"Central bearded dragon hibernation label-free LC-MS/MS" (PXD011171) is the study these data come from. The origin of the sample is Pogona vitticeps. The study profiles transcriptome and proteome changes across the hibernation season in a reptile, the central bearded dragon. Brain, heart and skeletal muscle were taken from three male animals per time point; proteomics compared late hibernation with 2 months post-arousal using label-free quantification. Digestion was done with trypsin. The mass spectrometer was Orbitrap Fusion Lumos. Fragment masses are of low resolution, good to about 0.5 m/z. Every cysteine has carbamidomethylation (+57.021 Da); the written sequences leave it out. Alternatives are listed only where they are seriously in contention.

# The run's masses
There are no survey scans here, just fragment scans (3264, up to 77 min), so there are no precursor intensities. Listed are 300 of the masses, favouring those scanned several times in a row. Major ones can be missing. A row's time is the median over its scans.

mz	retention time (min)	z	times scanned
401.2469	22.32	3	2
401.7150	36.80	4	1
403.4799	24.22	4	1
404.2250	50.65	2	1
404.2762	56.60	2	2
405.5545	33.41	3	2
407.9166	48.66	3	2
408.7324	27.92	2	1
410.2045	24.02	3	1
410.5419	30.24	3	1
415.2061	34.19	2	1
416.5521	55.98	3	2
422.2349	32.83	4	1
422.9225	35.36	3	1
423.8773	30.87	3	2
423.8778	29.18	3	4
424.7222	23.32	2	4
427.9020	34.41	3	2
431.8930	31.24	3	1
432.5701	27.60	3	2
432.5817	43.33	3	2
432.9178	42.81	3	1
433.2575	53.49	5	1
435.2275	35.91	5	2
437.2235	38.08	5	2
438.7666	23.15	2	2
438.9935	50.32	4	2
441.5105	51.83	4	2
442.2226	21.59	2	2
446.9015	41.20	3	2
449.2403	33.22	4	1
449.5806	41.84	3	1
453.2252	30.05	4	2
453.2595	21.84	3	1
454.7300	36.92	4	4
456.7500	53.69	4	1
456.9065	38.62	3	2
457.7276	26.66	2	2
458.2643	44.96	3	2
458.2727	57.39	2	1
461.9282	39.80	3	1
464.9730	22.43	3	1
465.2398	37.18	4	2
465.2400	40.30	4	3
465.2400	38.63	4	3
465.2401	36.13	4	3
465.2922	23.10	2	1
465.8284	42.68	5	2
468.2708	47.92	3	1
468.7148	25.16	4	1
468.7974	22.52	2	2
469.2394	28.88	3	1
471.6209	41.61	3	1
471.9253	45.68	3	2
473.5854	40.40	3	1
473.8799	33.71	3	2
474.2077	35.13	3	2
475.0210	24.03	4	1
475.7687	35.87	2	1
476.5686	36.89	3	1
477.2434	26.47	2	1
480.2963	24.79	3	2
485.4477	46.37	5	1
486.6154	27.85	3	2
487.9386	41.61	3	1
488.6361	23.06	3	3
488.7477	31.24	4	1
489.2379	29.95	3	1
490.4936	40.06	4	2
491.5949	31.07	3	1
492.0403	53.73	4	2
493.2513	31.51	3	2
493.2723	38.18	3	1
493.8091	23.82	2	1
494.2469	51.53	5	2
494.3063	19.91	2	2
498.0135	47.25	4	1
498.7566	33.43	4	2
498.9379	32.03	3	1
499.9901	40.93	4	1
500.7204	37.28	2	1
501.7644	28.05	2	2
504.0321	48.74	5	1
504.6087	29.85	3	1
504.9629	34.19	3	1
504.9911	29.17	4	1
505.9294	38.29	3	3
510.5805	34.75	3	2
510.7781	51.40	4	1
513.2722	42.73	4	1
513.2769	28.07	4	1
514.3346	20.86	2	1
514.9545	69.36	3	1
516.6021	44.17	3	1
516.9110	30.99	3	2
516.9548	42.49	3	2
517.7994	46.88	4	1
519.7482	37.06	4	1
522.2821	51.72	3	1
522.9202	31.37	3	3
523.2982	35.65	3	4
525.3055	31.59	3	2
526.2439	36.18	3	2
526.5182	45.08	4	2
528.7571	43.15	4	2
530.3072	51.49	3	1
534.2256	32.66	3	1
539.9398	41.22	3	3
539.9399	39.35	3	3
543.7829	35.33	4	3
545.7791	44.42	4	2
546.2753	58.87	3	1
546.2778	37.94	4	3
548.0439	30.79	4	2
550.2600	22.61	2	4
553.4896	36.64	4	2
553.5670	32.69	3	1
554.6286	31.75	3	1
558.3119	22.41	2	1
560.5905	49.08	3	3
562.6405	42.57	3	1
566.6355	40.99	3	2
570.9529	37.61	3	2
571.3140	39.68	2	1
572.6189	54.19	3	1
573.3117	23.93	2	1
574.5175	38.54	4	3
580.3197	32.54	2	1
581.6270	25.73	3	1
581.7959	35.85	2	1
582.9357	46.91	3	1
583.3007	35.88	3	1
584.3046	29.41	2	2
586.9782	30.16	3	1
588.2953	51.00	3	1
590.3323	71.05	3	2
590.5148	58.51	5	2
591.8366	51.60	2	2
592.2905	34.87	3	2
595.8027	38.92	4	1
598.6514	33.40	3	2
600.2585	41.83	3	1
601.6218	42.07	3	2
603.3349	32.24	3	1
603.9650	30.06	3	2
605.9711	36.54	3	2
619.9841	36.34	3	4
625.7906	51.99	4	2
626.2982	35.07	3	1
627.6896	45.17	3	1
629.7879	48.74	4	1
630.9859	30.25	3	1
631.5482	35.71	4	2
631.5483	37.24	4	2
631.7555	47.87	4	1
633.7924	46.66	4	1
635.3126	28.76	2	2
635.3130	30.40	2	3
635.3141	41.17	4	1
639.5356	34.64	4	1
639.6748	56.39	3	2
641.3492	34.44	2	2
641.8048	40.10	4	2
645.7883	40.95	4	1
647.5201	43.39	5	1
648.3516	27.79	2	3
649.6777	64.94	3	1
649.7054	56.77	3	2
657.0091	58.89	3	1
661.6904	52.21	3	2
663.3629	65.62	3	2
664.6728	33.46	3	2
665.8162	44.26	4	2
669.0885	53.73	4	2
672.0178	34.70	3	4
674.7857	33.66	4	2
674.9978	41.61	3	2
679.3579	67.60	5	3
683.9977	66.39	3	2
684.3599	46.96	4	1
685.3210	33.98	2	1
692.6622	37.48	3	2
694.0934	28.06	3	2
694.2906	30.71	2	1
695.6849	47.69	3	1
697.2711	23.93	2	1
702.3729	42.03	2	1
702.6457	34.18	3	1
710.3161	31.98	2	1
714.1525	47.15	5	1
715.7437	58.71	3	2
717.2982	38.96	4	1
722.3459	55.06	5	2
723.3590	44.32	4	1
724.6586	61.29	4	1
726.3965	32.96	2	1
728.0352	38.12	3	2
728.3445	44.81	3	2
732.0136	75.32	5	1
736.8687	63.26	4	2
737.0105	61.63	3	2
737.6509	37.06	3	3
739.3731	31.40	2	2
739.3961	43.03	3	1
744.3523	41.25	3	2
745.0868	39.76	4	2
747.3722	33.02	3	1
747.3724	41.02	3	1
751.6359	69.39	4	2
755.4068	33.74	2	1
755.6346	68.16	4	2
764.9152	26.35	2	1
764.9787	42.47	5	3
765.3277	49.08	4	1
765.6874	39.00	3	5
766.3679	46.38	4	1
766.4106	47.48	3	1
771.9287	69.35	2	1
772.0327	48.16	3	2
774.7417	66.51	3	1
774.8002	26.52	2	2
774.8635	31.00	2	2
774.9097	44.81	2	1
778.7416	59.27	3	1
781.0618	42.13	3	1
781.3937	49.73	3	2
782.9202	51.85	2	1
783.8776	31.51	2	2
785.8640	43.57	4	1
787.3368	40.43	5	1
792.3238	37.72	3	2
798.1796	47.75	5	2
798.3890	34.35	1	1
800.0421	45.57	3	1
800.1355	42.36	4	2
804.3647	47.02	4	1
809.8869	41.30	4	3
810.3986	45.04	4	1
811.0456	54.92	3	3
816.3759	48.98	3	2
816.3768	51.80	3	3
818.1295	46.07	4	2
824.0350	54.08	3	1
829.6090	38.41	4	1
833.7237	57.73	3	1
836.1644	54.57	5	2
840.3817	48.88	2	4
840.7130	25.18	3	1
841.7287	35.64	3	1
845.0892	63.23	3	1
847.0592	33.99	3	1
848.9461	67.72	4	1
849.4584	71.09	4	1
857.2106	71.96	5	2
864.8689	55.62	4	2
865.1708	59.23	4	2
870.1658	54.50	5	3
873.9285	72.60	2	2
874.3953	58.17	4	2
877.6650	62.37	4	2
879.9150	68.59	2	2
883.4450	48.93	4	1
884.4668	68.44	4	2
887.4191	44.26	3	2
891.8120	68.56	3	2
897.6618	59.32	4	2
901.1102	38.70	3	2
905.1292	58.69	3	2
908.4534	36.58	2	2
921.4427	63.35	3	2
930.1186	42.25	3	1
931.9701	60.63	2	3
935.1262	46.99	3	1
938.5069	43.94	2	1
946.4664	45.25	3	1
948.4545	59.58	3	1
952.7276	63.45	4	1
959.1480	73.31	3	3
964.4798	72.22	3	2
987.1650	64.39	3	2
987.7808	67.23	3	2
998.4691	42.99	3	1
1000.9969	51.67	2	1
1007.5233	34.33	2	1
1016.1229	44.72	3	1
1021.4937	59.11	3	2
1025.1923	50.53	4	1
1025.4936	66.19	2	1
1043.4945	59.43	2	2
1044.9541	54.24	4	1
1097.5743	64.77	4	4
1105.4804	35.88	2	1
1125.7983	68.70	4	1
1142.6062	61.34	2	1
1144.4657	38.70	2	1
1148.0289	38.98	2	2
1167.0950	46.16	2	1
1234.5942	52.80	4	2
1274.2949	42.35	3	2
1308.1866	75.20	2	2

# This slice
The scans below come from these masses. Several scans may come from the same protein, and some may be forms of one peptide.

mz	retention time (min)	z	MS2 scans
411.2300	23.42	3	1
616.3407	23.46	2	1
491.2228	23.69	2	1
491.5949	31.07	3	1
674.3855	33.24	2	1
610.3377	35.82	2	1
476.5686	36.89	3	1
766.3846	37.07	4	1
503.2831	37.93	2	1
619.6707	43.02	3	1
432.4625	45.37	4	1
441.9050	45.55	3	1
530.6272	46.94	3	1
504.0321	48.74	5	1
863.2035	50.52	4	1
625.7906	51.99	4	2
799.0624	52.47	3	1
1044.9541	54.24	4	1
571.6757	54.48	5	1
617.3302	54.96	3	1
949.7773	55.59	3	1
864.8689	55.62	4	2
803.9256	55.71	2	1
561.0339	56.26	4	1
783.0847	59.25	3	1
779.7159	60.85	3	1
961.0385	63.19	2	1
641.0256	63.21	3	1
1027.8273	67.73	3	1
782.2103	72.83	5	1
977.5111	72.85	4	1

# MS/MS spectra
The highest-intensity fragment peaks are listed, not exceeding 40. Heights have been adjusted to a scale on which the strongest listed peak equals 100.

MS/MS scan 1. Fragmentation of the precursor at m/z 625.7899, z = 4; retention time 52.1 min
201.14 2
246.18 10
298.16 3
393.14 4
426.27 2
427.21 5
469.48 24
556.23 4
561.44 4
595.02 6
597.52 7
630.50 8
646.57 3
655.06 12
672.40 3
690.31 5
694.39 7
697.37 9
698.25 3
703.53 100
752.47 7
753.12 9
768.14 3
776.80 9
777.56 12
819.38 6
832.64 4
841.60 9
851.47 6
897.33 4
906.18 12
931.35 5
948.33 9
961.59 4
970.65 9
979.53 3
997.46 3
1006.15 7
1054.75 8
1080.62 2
Possible peptides:
* MNFPAEEEFPDLTKHNNHMAK (confidence 99%)
Labelled peaks: 201.14 y2-NH3, 246.18 b2, 393.14 b3, 426.27 y7^2, 469.48 y12^3, 597.52 y10^2, 655.06 y11^2, 690.31 b6, 694.39 y12-H2O^2, 697.37 y6-NH3, 698.25 y6-NH3 13C, 703.53 y12^2, 776.80 y13^2, 819.38 b7, 841.60 y14^2, 851.47 y7, 906.18 y15^2, 931.35 b8-NH3, 948.33 b8, 970.65 y16^2, 979.53 y8, 1006.15 y17^2, 1054.75 y18^2, 1080.62 y9

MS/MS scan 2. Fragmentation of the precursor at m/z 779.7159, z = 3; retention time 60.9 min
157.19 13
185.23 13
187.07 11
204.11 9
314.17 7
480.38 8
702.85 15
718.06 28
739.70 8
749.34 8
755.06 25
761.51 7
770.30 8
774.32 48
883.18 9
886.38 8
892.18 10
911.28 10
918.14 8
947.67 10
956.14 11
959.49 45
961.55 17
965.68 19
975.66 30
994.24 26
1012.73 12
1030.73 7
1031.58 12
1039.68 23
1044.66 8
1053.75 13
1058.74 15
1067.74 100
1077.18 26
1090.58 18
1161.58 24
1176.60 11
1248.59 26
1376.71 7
Possible peptides:
* ALELFPKVDEVMSLMNEDEK (confidence 35%)
* something else (confidence 65%)
Labelled peaks: 157.19 a2, 185.23 b2, 314.17 b3, 770.30 y13^2, 956.14 y16^2, 1012.73 y17^2, 1031.58 b18^2, 1077.18 y18^2

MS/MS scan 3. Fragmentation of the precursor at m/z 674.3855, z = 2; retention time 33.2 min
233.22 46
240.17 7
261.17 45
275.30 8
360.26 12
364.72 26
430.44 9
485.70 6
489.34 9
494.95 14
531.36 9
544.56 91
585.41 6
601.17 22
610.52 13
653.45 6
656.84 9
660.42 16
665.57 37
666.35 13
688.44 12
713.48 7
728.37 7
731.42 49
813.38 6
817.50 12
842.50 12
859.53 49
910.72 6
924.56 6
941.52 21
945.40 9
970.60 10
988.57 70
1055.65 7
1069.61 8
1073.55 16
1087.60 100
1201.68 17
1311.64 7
Possible peptides:
* FIVEKAEQQKK (confidence 99%)
Labelled peaks: 233.22 a2, 261.17 b2, 275.30 y2, 360.26 b3, 430.44 y7^2, 485.70 y8-H2O^2, 489.34 b4, 494.95 y8^2, 531.36 y4, 544.56 y9^2, 601.17 y10^2, 660.42 y5, 665.57 precursor-H2O^2, 688.44 b6, 713.48 y6-H2O, 731.42 y6, 817.50 b7, 842.50 y7-NH3, 859.53 y7, 945.40 b8, 970.60 y8-H2O, 988.57 y8, 1055.65 b9-H2O, 1069.61 y9-H2O, 1073.55 b9, 1087.60 y9, 1201.68 b10

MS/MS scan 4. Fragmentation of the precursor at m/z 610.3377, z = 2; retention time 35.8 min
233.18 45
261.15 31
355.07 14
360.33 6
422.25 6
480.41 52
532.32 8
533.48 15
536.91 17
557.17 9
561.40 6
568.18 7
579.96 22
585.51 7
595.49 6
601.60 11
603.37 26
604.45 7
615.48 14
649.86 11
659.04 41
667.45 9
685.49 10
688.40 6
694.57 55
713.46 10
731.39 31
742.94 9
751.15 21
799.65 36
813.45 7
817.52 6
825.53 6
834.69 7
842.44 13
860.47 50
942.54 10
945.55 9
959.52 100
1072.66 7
Against scan 3, the neutral mass is about 128.10 Da lighter. The peaks in common include scan 3's b2, b3, b6, b7 and b8. Shifted by that mass: that scan's y5 to 532.32 (y4 here), y6 to 603.37 (y5 here), y7 to 731.39 (y6 here), y8 to 860.47 (y7 here), y9 to 959.52 (y8 here).
Possible peptides:
* FIVEKAEQQK (confidence 99%)
Labelled peaks: 233.18 a2, 261.15 b2, 360.33 b3, 480.41 y8^2, 532.32 y4, 536.91 y9^2, 601.60 precursor-H2O^2, 603.37 y5, 604.45 y5 13C, 688.40 b6, 713.46 y6-H2O, 731.39 y6, 817.52 b7, 842.44 y7-H2O, 860.47 y7, 942.54 y8-NH3, 945.55 b8, 959.52 y8, 1072.66 y9

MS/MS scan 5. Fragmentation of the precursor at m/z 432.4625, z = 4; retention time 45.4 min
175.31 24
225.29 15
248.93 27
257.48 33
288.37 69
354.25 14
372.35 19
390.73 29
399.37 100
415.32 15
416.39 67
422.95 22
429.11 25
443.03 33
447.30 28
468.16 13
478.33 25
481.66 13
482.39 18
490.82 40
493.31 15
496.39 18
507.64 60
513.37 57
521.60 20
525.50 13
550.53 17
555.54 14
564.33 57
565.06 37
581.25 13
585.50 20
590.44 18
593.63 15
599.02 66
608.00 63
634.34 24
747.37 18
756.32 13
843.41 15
Possible peptides:
* FSHFDLHENSPQIR (confidence 99%)
Labelled peaks: 175.31 y1, 257.48 y4^2, 288.37 y2, 354.25 b3-H2O, 372.35 b3, 416.39 y3, 443.03 b7^2, 490.82 y8^2, 496.39 y4-NH3, 507.64 b8^2, 513.37 y4, 555.54 b9-H2O^2, 564.33 b9^2, 599.02 b10-H2O^2, 608.00 b10^2, 634.34 b5, 843.41 y7

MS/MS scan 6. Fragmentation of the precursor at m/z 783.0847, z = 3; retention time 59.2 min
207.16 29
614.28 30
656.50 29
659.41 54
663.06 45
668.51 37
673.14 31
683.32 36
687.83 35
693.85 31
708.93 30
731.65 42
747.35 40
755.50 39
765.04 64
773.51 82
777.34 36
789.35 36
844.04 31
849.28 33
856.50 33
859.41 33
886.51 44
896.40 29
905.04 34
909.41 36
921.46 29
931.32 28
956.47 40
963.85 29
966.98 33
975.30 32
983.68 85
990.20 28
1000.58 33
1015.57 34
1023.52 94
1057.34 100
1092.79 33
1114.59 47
Possible peptides:
* YAFGVERSLPLNNLNVDQVAK (confidence 99%)
Labelled peaks: 207.16 a2, 614.28 y11^2, 656.50 y18^3, 659.41 y6, 663.06 y12^2, 731.65 b13^2, 773.51 y7, 777.34 precursor-H2O^3, 886.51 y8, 896.40 y16-H2O^2, 983.68 y18^2, 1000.58 y9, 1023.52 b9, 1057.34 y19^2, 1092.79 y20^2, 1114.59 y10

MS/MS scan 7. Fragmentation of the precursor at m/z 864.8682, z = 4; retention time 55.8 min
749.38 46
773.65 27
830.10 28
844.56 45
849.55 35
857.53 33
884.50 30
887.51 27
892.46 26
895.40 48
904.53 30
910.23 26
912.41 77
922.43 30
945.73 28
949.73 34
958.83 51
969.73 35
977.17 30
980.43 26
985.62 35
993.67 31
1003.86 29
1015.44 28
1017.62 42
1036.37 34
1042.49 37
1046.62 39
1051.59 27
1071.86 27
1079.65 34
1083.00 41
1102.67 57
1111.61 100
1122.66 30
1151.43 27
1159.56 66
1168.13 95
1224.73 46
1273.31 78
Possible peptides:
* YCLTPNYPIIGEDEDQYNHSHHNFYNSE (confidence 90%)
Labelled peaks: 749.38 b6, 887.51 y14-H2O^2, 892.46 y7-H2O, 910.23 y7, 912.41 b7, 1036.37 b17^2, 1083.00 y17^2, 1111.61 y18^2, 1122.66 b9, 1168.13 y19^2, 1224.73 y20^2, 1273.31 y21^2

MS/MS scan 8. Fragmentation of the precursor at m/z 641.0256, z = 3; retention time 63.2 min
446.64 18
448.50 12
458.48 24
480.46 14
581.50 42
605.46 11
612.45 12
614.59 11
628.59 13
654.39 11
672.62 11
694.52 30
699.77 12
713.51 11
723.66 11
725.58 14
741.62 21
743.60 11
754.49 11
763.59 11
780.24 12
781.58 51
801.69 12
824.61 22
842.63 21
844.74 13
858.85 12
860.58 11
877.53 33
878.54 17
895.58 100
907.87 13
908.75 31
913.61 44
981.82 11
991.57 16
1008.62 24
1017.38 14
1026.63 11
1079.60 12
Possible peptides:
* AVEKLSITALNSLTGEFK (confidence 99%)
Labelled peaks: 448.50 y8^2 or b9-H2O^2, 480.46 y4, 581.50 y5, 605.46 b12-H2O^2, 614.59 b12^2, 628.59 b6, 694.52 y6, 723.66 b7-H2O, 741.62 b7, 781.58 y7, 824.61 b8-H2O, 842.63 b8, 895.58 y8, 913.61 b9, 1008.62 y9, 1079.60 y10

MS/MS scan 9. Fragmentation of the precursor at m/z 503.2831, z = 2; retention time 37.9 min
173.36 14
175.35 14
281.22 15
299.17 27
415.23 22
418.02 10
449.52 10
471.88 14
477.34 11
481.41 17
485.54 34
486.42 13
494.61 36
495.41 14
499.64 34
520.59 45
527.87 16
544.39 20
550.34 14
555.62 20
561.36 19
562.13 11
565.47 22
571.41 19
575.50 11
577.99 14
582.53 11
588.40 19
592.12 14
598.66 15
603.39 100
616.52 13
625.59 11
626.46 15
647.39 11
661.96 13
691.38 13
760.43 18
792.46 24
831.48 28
Possible peptides:
* GRTFGQLAR (confidence 99%)
Labelled peaks: 494.61 precursor-H2O^2, 544.39 y5, 647.39 b6, 691.38 y6, 760.43 b7, 792.46 y7, 831.48 b8

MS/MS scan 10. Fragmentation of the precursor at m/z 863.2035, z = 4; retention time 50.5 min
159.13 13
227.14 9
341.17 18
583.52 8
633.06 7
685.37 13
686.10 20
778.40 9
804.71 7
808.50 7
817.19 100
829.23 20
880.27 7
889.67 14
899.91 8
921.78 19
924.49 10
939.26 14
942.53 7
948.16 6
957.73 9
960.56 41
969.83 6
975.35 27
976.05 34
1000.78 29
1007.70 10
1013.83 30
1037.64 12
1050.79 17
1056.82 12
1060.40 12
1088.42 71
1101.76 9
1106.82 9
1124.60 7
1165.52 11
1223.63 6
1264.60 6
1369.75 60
Possible peptides:
* SVPENPENGADKLVSANATSVPAIKPTGPQYAVK (confidence 90%)
Labelled peaks: 159.13 a2 or y3^2, 685.37 y13^2, 778.40 y15^2, 804.71 b16^2, 829.23 y16^2, 899.91 y27^3, 921.78 y18^2, 924.49 b9, 942.53 y9-H2O, 960.56 y9, 975.35 y29^3, 1000.78 y20^2, 1088.42 y10, 1106.82 y22^2, 1369.75 y13

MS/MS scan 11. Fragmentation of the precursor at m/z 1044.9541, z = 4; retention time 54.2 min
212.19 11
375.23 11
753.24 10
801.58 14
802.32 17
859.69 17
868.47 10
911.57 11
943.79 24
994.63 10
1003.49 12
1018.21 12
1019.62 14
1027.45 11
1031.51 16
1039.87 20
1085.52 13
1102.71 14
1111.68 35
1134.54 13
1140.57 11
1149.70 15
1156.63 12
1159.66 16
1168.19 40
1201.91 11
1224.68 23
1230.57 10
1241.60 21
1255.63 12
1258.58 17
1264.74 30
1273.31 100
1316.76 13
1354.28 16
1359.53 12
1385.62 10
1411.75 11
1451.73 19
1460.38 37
Relative to scan 7, this peptide measures about 720.34 Da heavier. Recurring here: that scan's y18^2, y19^2 and y21^2.
Possible peptides:
* QVYDSKYCLTPNYPIIGEDEDQYNHSHHNFYNSE (confidence 90%)
Labelled peaks: 1027.45 b8-NH3, 1111.68 y18^2, 1134.54 y9, 1140.57 b9-NH3, 1168.19 y19^2, 1224.68 y20^2 or y30^3, 1230.57 a10, 1241.60 b10-NH3, 1258.58 b10, 1273.31 y21^2, 1385.62 y11, 1411.75 y23^2, 1451.73 b12-H2O or y24-NH3^2, 1460.38 y24^2

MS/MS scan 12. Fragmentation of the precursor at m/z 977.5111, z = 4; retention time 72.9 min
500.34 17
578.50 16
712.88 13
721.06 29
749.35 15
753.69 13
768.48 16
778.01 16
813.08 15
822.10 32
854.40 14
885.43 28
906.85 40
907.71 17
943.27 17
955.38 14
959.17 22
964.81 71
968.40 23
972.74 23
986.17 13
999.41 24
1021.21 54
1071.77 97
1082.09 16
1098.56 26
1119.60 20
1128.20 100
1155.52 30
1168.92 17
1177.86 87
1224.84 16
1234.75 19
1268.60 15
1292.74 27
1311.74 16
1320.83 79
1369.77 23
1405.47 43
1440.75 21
Possible peptides:
* LSDGGKAANANVGIGDIVLTIDGISADGMTHLEAQNKIK (confidence 90%)
Labelled peaks: 500.34 b11^2, 578.50 b13^2, 721.06 b16^2, 822.10 y15^2, 885.43 b10, 906.85 y17^2, 999.41 b11, 1021.21 y19^2, 1071.77 y20^2, 1098.56 b12, 1128.20 y21^2, 1155.52 b13, 1177.86 y22^2, 1268.60 b14, 1369.77 y12, 1405.47 y27^2, 1440.75 b16

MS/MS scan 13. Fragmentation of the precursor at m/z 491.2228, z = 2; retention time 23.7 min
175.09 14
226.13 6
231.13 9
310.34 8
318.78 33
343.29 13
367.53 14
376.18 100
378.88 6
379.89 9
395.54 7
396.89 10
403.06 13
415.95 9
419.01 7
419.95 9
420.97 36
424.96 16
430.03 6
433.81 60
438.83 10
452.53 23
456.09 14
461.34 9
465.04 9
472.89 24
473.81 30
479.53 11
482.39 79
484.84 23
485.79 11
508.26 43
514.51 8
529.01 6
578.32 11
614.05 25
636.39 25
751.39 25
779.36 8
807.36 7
Possible peptides: none found

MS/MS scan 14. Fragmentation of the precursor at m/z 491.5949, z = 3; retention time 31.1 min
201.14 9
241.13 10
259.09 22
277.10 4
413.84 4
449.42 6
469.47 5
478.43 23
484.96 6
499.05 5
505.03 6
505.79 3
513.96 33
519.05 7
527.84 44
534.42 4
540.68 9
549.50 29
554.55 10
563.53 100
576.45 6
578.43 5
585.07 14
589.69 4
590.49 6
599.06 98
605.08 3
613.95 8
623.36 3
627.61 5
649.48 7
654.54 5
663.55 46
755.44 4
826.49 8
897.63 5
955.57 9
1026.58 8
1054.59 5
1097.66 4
Possible peptides: no confident match

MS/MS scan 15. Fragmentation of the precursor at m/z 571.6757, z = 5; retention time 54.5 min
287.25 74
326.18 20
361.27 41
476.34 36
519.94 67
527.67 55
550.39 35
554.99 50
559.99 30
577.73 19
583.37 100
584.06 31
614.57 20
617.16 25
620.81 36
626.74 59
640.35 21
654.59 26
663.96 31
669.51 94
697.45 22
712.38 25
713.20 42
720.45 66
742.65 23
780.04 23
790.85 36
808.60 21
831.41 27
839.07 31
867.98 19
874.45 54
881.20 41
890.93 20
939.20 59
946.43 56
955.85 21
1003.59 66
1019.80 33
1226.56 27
Possible peptides:
* PFGNTHNKYKMNFPAEEEFPDLTK (confidence 90%)
Labelled peaks: 287.25 y5^2, 361.27 y3, 476.34 y4, 527.67 b13^3, 559.99 b14^3, 583.37 b15^3, 654.59 b6, 669.51 b17^3, 720.45 y6, 780.04 y19^3, 790.85 b13^2, 831.41 y7-H2O, 839.07 b14^2, 874.45 b15^2, 939.20 b16^2, 1003.59 b17^2

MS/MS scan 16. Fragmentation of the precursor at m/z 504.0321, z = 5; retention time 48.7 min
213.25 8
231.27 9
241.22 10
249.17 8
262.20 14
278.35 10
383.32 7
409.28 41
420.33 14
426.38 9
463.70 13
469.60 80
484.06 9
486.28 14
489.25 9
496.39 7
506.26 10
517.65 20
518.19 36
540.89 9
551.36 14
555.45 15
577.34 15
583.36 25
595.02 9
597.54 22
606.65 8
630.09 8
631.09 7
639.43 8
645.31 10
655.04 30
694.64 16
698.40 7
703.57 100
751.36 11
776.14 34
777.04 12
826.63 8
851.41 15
Relative to scan 1, the neutral mass is about 15.99 Da heavier. The peaks in common include that scan's y7, y7^2, y10^2, y11^2, y12^2 and y12^3. Shifted by that mass: that scan's b2 to 262.20, b3 to 409.28.
Possible peptides:
* M(+15.99)NFPAEEEFPDLTKHNNHMAK (confidence 99%)
Labelled peaks: 262.20 b2, 409.28 b3, 426.38 y7^2, 469.60 y12^3, 486.28 y4, 489.25 b4-NH3, 506.26 b4, 540.89 y9^2, 577.34 b5, 583.36 y5-NH3, 597.54 y10^2, 655.04 y11^2, 703.57 y12^2, 851.41 y7

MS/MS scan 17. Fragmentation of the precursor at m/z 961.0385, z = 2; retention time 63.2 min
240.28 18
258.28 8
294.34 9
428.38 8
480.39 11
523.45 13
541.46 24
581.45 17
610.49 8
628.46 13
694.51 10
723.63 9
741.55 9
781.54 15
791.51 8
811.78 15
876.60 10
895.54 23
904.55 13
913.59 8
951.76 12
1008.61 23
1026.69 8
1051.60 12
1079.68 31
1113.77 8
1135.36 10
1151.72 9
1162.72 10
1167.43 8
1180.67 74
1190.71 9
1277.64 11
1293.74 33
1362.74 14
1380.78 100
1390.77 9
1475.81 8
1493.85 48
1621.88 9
The same neutral mass as scan 8, in a different charge state and at about the same time. Recurring here: that scan's b9, y4, y5, y6, y7, y8, y9 and y10.
Possible peptides:
* AVEKLSITALNSLTGEFK (confidence 99%)
Labelled peaks: 294.34 y2, 428.38 b4, 480.39 y4, 523.45 b5-H2O, 541.46 b5, 581.45 y5, 610.49 b6-H2O, 628.46 b6, 694.51 y6, 723.63 b7-H2O, 741.55 b7, 781.54 y7, 811.78 y15^2, 895.54 y8, 913.59 b9, 1008.61 y9, 1026.69 b10, 1079.68 y10, 1162.72 y11-H2O, 1180.67 y11, 1293.74 y12, 1362.74 y13-H2O, 1380.78 y13, 1475.81 y14-H2O, 1493.85 y14, 1621.88 y15

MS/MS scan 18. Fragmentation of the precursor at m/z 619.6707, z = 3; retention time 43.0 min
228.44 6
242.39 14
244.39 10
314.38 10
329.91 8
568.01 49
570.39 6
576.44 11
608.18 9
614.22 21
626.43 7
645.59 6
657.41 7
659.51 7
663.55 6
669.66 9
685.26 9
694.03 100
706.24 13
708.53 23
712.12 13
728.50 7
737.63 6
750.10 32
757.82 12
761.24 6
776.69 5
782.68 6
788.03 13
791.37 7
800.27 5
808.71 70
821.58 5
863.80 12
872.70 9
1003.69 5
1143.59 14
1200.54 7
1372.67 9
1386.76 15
Possible peptides:
* IQTQPGYANTLRQAAPK (confidence 90%)
Labelled peaks: 242.39 b2, 244.39 y2, 568.01 b5, 608.18 b6-NH3 or y11-H2O^2, 645.59 y12^2, 663.55 b12-H2O^2, 685.26 y13-H2O^2 or y13-NH3^2, 694.03 y13^2, 757.82 y14^2, 808.71 y15^2, 863.80 y16-H2O^2 or y16-NH3^2, 872.70 y16^2, 1386.76 y13

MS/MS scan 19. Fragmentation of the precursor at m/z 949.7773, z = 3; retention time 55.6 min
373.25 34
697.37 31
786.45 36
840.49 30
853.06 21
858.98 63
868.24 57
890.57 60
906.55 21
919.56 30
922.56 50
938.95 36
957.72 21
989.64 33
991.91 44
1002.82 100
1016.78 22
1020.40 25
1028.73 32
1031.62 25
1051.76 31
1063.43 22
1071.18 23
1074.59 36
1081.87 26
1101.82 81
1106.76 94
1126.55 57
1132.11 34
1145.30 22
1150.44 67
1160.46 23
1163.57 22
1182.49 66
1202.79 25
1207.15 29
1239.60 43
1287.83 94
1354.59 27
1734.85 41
Possible peptides:
* LCPDCPTPGDPTETKFQEAAAETLAK (confidence 60%)
* something else (confidence 40%)
Labelled peaks: 858.98 y24^3 or y16-H2O^2, 868.24 y16^2, 1002.82 y19^2, 1031.62 y10, 1101.82 y21^2, 1160.46 y11-H2O, 1287.83 y24^2, 1734.85 y16

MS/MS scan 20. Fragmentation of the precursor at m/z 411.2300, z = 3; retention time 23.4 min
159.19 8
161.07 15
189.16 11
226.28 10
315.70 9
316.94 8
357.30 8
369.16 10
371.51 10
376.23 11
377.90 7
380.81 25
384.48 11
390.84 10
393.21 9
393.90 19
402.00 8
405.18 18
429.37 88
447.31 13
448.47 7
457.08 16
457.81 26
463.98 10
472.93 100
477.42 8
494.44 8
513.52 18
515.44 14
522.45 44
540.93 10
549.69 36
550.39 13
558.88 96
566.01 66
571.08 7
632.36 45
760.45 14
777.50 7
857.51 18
Possible peptides:
* TSVSPKGKANSR (confidence 99%)
Labelled peaks: 161.07 a2, 189.16 b2, 315.70 y9^3, 357.30 b4-H2O, 376.23 y3, 377.90 y11^3, 380.81 y7^2, 384.48 b8-H2O^2, 393.21 b8^2, 429.37 y8^2, 447.31 y4, 463.98 y9-H2O^2, 472.93 y9^2, 522.45 y10^2, 566.01 y11^2, 632.36 y6, 760.45 y7, 857.51 y8

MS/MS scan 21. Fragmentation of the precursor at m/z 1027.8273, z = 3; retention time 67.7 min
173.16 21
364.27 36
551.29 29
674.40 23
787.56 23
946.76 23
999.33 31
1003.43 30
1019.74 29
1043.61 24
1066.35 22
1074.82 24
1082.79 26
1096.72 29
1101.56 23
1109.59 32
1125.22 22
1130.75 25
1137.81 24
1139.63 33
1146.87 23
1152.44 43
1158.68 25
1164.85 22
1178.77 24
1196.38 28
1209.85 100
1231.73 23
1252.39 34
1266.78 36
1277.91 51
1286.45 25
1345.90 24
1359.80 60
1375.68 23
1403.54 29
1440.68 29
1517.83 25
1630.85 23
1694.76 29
Possible peptides:
* SLYYFIQQDTKGDYQRALLNLCGGEE (confidence 99%)
Labelled peaks: 173.16 a2, 364.27 b3, 551.29 y5, 674.40 b5, 787.56 b6, 1043.61 b8, 1152.44 b19^2, 1158.68 b9, 1209.85 b20^2, 1231.73 y11, 1277.91 y22^2, 1359.80 y12, 1403.54 b24^2, 1694.76 y15

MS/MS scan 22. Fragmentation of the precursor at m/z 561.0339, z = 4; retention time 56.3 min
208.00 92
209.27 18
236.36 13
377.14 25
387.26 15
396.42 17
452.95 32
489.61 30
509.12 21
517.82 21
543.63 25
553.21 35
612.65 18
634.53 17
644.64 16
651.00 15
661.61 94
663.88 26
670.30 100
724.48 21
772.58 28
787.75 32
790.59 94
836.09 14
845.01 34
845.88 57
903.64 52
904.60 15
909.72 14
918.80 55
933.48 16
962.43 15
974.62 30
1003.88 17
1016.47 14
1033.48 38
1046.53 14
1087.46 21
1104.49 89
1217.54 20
Possible peptides:
* AYGNFDADRDAAALETAIKTK (confidence 99%)
Labelled peaks: 489.61 y4, 553.21 b5, 634.53 b12^2, 651.00 y18^3, 661.61 y6, 724.48 y20^3, 772.58 y7-H2O, 787.75 y15^2, 790.59 y7, 836.09 y16-H2O^2, 845.01 y16^2, 903.64 y8, 904.60 y8 13C, 909.72 y17-H2O^2, 918.80 y17^2, 933.48 b18^2, 974.62 y9, 1003.88 y19^2

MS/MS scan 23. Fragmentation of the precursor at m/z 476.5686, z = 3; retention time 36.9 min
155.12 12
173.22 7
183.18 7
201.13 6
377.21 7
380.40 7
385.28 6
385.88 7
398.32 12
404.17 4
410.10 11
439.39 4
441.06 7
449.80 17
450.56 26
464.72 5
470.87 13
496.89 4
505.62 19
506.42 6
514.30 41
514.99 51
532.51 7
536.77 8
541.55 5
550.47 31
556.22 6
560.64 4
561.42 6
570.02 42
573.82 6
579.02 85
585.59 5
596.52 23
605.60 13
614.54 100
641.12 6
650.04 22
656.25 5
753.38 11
Possible peptides:
* EAAEEERYFRK (confidence 99%)
Labelled peaks: 173.22 a2, 201.13 b2, 385.28 y5^2, 410.10 y9^3, 449.80 y6^2, 450.56 y3, 470.87 precursor-H2O^3, 505.62 y7-H2O^2 or y7-NH3^2, 514.30 y7^2, 570.02 y8-H2O^2, 579.02 y8^2, 605.60 y9-H2O^2, 614.54 y9^2, 650.04 y10^2

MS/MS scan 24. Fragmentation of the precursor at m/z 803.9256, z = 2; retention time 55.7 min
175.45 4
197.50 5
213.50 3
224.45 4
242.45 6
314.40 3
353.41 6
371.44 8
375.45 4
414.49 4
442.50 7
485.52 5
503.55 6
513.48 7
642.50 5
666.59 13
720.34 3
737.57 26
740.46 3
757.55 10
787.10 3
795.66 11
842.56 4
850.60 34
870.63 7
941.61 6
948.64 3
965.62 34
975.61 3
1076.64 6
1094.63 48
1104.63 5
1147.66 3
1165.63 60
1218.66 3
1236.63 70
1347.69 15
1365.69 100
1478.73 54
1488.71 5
Possible peptides:
* KLEAAEDIAYQLSR (confidence 99%)
Labelled peaks: 175.45 y1, 224.45 b2-H2O, 242.45 b2, 353.41 b3-H2O, 371.44 b3, 375.45 y3, 414.49 a4, 442.50 b4, 503.55 y4, 513.48 b5, 642.50 b6, 666.59 y5, 737.57 y6, 740.46 b7-NH3, 757.55 b7, 842.56 a8, 850.60 y7, 870.63 b8, 941.61 b9, 948.64 y8-NH3, 965.62 y8, 1094.63 y9, 1104.63 b10, 1147.66 y10-H2O, 1165.63 y10, 1218.66 y11-H2O, 1236.63 y11, 1347.69 y12-H2O, 1365.69 y12, 1478.73 y13

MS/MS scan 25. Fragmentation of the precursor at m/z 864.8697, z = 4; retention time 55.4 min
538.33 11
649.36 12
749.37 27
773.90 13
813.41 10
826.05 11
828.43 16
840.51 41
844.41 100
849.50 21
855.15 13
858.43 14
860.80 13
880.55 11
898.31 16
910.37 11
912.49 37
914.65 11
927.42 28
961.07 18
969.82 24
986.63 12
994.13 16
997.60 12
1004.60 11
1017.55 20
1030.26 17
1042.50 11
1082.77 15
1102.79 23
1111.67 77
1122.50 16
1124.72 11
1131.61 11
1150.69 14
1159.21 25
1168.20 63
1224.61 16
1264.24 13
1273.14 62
The same precursor as scan 7 and at about the same time. Recurring here: scan 7's b6, b7, b9, y7, y18^2, y19^2, y20^2 and y21^2.
Possible peptides:
* YCLTPNYPIIGEDEDQYNHSHHNFYNSE (confidence 90%)
Labelled peaks: 538.33 b4, 749.37 b6, 910.37 y7, 912.49 b7, 961.07 y15^2, 1111.67 y18^2, 1122.50 b9, 1168.20 y19^2, 1224.61 y20^2, 1273.14 y21^2

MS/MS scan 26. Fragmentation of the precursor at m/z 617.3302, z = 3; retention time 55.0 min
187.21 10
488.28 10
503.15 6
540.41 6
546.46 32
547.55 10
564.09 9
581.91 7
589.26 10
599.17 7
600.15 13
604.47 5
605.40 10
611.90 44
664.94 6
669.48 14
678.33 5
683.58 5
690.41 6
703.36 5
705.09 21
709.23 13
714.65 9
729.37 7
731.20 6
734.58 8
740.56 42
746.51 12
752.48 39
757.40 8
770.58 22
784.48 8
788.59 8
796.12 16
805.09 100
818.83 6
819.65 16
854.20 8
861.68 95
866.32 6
Possible peptides:
* KLEAAEDIAYQLSRSR (confidence 99%)
Labelled peaks: 488.28 y4-NH3 or y13-H2O^3, 669.48 y11^2, 705.09 y12^2, 740.56 y13^2, 746.51 y6, 757.40 b7, 796.12 y14-H2O^2, 805.09 y14^2, 861.68 y15^2

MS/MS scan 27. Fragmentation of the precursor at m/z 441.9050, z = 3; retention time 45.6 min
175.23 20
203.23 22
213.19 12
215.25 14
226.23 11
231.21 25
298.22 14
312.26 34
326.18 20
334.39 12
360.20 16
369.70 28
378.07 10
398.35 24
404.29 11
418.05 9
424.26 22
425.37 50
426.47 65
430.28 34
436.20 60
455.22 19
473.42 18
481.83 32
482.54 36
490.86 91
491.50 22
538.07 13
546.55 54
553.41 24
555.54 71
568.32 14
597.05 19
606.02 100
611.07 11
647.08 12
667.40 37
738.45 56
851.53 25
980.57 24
Possible peptides:
* (+42.01)-ATEELANKLHR (confidence 99%)
Labelled peaks: 175.23 y1, 213.19 y3^2, 215.25 b2, 312.26 y2, 326.18 b3-H2O, 334.39 y5^2, 369.70 y6^2, 404.29 y10^3, 425.37 y3, 426.47 y7^2, 436.20 precursor-H2O^3, 455.22 b4-H2O, 490.86 y8^2, 553.41 y4, 555.54 y9^2, 568.32 b5-H2O, 597.05 y10-H2O^2, 606.02 y10^2, 667.40 y5, 738.45 y6, 851.53 y7, 980.57 y8

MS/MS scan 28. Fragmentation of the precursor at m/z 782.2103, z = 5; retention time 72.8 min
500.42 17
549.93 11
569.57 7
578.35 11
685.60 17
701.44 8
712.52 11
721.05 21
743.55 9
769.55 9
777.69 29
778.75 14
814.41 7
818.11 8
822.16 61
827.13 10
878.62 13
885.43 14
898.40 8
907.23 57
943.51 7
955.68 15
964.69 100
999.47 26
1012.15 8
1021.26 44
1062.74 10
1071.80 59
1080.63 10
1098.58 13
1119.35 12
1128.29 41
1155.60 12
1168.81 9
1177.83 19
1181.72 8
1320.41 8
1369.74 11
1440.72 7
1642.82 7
The same neutral mass as scan 12, at another charge and at about the same time. Recurring here: scan 12's b16^2, y12, y15^2, y17^2, y19^2, y20^2, y21^2 and y22^2.
Possible peptides:
* LSDGGKAANANVGIGDIVLTIDGISADGMTHLEAQNKIK (confidence 99%)
Labelled peaks: 500.42 b11^2, 549.93 b12^2, 578.35 b13^2, 685.60 y12^2, 701.44 y6, 721.05 b16^2, 777.69 b17^2, 814.41 b9, 822.16 y15^2, 827.13 b18^2, 878.62 y16^2, 885.43 b10, 907.23 y17^2, 943.51 y8, 964.69 y18^2, 999.47 b11, 1012.15 y19-H2O^2, 1021.26 y19^2, 1062.74 y20-H2O^2 or y9-H2O, 1071.80 y20^2, 1080.63 y9, 1098.58 b12, 1128.29 y21^2, 1155.60 b13, 1168.81 y22-H2O^2, 1177.83 y22^2, 1181.72 y10, 1320.41 y25^2, 1369.74 y12, 1440.72 b16, 1642.82 y15

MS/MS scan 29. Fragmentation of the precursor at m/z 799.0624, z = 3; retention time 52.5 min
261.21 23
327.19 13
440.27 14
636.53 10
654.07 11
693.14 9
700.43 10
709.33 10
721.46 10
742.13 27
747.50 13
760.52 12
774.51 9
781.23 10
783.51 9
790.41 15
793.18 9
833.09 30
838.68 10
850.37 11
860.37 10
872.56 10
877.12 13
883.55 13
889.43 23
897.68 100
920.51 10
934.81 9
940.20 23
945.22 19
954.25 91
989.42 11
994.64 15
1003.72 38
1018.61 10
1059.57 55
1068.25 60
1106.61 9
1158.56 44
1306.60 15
Possible peptides:
* VKAVYCKAGETVGEGDELVELE (confidence 90%)
Labelled peaks: 261.21 y2, 636.53 b18^3 or y12-H2O^2, 654.07 b12^2, 721.46 b6, 793.18 precursor-H2O^3, 833.09 b16^2, 897.68 b17^2, 920.51 b8, 945.22 b18-H2O^2, 954.25 b18^2, 994.64 b19-H2O^2, 1003.72 b19^2, 1068.25 b20^2, 1106.61 b10, 1306.60 b12

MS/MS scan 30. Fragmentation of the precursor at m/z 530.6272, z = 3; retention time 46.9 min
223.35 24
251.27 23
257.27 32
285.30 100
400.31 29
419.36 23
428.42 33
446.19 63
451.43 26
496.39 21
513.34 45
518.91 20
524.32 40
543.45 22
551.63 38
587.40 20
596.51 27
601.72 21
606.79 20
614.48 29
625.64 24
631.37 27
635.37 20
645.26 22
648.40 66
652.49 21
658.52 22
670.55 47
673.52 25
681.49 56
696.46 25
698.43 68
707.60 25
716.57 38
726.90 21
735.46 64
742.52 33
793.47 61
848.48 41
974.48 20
Possible peptides:
* HIVTYKLSPFEQK (confidence 99%)
Labelled peaks: 223.35 a2, 251.27 b2, 257.27 y2-H2O, 419.36 b7-H2O^2, 428.42 b7^2, 451.43 b4, 551.63 y4, 596.51 b5-H2O, 614.48 b5, 631.37 y5-NH3, 648.40 y5, 658.52 b11^2, 670.55 y11^2, 726.90 y12^2, 735.46 y6, 742.52 b6, 848.48 y7

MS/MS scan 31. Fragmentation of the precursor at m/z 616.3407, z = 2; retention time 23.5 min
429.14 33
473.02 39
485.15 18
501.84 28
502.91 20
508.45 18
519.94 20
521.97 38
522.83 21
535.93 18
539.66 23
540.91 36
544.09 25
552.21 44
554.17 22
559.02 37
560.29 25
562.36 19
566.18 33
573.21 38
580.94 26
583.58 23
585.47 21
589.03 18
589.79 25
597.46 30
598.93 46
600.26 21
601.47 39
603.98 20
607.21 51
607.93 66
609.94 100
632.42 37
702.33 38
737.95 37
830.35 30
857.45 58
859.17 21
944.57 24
Same neutral mass as scan 20, in a different charge state and at about the same time. Shared peaks include that scan's y6, y8, y9^2 and y11^2.
Possible peptides:
* TSVSPKGKANSR (confidence 99%)
Labelled peaks: 473.02 y9^2, 566.18 y11^2, 600.26 b6, 607.21 precursor-H2O^2, 632.42 y6, 857.45 y8, 944.57 y9

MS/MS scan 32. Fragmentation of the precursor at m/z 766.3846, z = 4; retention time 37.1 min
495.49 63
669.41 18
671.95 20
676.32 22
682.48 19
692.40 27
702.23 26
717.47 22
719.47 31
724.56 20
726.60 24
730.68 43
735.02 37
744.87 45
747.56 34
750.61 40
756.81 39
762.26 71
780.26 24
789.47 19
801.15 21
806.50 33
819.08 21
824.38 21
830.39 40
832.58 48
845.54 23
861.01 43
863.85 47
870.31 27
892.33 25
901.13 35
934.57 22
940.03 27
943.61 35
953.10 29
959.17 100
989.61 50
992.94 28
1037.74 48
Possible peptides:
* STGDLTASEAKNEPKYHEDPPVAQPKPR (confidence 90%)
Labelled peaks: 495.49 y9^2, 692.40 b14-H2O^2 or b19^3, 724.56 b20^3, 762.26 precursor-H2O^4, 806.50 y21^3, 830.39 y22^3, 863.85 y23^3, 892.33 y8, 940.03 y25^3, 959.17 y26^3, 989.61 y9, 1037.74 b19^2

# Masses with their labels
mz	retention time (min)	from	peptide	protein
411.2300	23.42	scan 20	TSVSPKGKANSR	NUMA1
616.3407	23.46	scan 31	TSVSPKGKANSR	NUMA1
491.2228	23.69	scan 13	no label	-
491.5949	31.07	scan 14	no label	-
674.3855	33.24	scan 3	FIVEKAEQQKK	PHB1
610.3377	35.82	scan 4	FIVEKAEQQK	PHB1
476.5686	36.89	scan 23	EAAEEERYFRK	ATP5IF1
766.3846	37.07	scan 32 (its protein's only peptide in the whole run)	STGDLTASEAKNEPKYHEDPPVAQPKPR	TJP2 (rests on one peptide)
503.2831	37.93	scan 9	GRTFGQLAR	UQCRQ
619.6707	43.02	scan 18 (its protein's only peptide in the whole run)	IQTQPGYANTLRQAAPK	SLC25A3 (rests on one peptide)
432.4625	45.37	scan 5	FSHFDLHENSPQIR	Hemoglobin subunit alpha-1-like (A0ABM5F137) (or a close relative)
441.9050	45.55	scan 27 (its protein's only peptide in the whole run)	(+42.01)-ATEELANKLHR	EFHD2 (rests on one peptide)
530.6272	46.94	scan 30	HIVTYKLSPFEQK	UQCRQ
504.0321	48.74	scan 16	M(+15.99)NFPAEEEFPDLTKHNNHMAK	CKM
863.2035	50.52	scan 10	SVPENPENGADKLVSANATSVPAIKPTGPQYAVK	PDLIM5
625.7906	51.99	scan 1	MNFPAEEEFPDLTKHNNHMAK	CKM
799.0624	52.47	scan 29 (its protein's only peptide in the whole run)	VKAVYCKAGETVGEGDELVELE	PCCA (rests on one peptide)
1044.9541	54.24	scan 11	QVYDSKYCLTPNYPIIGEDEDQYNHSHHNFYNSE	CNN1
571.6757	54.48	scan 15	PFGNTHNKYKMNFPAEEEFPDLTK	CKM
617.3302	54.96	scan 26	KLEAAEDIAYQLSRSR	PHB1
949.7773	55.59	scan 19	LCPDCPTPGDPTETKFQEAAAETLAK (uncertain)	FETUB, if the peptide is right
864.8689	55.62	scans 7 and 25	YCLTPNYPIIGEDEDQYNHSHHNFYNSE	CNN1
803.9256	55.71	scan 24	KLEAAEDIAYQLSR	PHB1
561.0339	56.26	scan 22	AYGNFDADRDAAALETAIKTK	ANXA2
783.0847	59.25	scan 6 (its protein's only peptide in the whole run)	YAFGVERSLPLNNLNVDQVAK	NDUFA2 (rests on one peptide)
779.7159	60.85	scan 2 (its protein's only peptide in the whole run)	ALELFPKVDEVMSLMNEDEK (only a guess)	IKBKB, if the peptide is right (rests on one peptide)
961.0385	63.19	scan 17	AVEKLSITALNSLTGEFK	CKM
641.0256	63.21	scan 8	AVEKLSITALNSLTGEFK	CKM
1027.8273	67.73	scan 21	SLYYFIQQDTKGDYQRALLNLCGGEE	ANXA2
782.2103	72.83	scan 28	LSDGGKAANANVGIGDIVLTIDGISADGMTHLEAQNKIK	PDLIM5
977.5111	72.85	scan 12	LSDGGKAANANVGIGDIVLTIDGISADGMTHLEAQNKIK	PDLIM5

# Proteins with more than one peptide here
- Scans 1, 8, 15, 16 and 17: 3 peptides of Creatine kinase M-type (CKM, A0A6J0T6F6). These scans cover residues 2-32 and 153-170 of its 381 residues.
- Scans 3, 4, 24 and 26: 4 peptides of Prohibitin (PHB1, A0A6J0VCA7). These scans cover residues 198-208 and 240-255 of its 272 residues.
- Scans 7, 11 and 25: 2 peptides of Calponin (CNN1, A0ABM5FQM1). These scans cover residues 266-299 of its 299 residues.
- Scans 9 and 30: 2 peptides of Cytochrome b-c1 complex subunit 8 (UQCRQ, A0A6J0TXB8). These scans cover residues 2-10 and 13-25 of its 82 residues.
- Scans 10, 12 and 28: 2 peptides of PDZ and LIM domain protein 5 isoform X1 (PDLIM5, A0ABM5GK33). These scans cover residues 33-71 and 629-662 of its 899 residues.
- Scans 21 and 22: 2 peptides of Annexin (ANXA2, A0ABM5EYN8). These scans cover residues 29-49 and 314-339 of its 339 residues.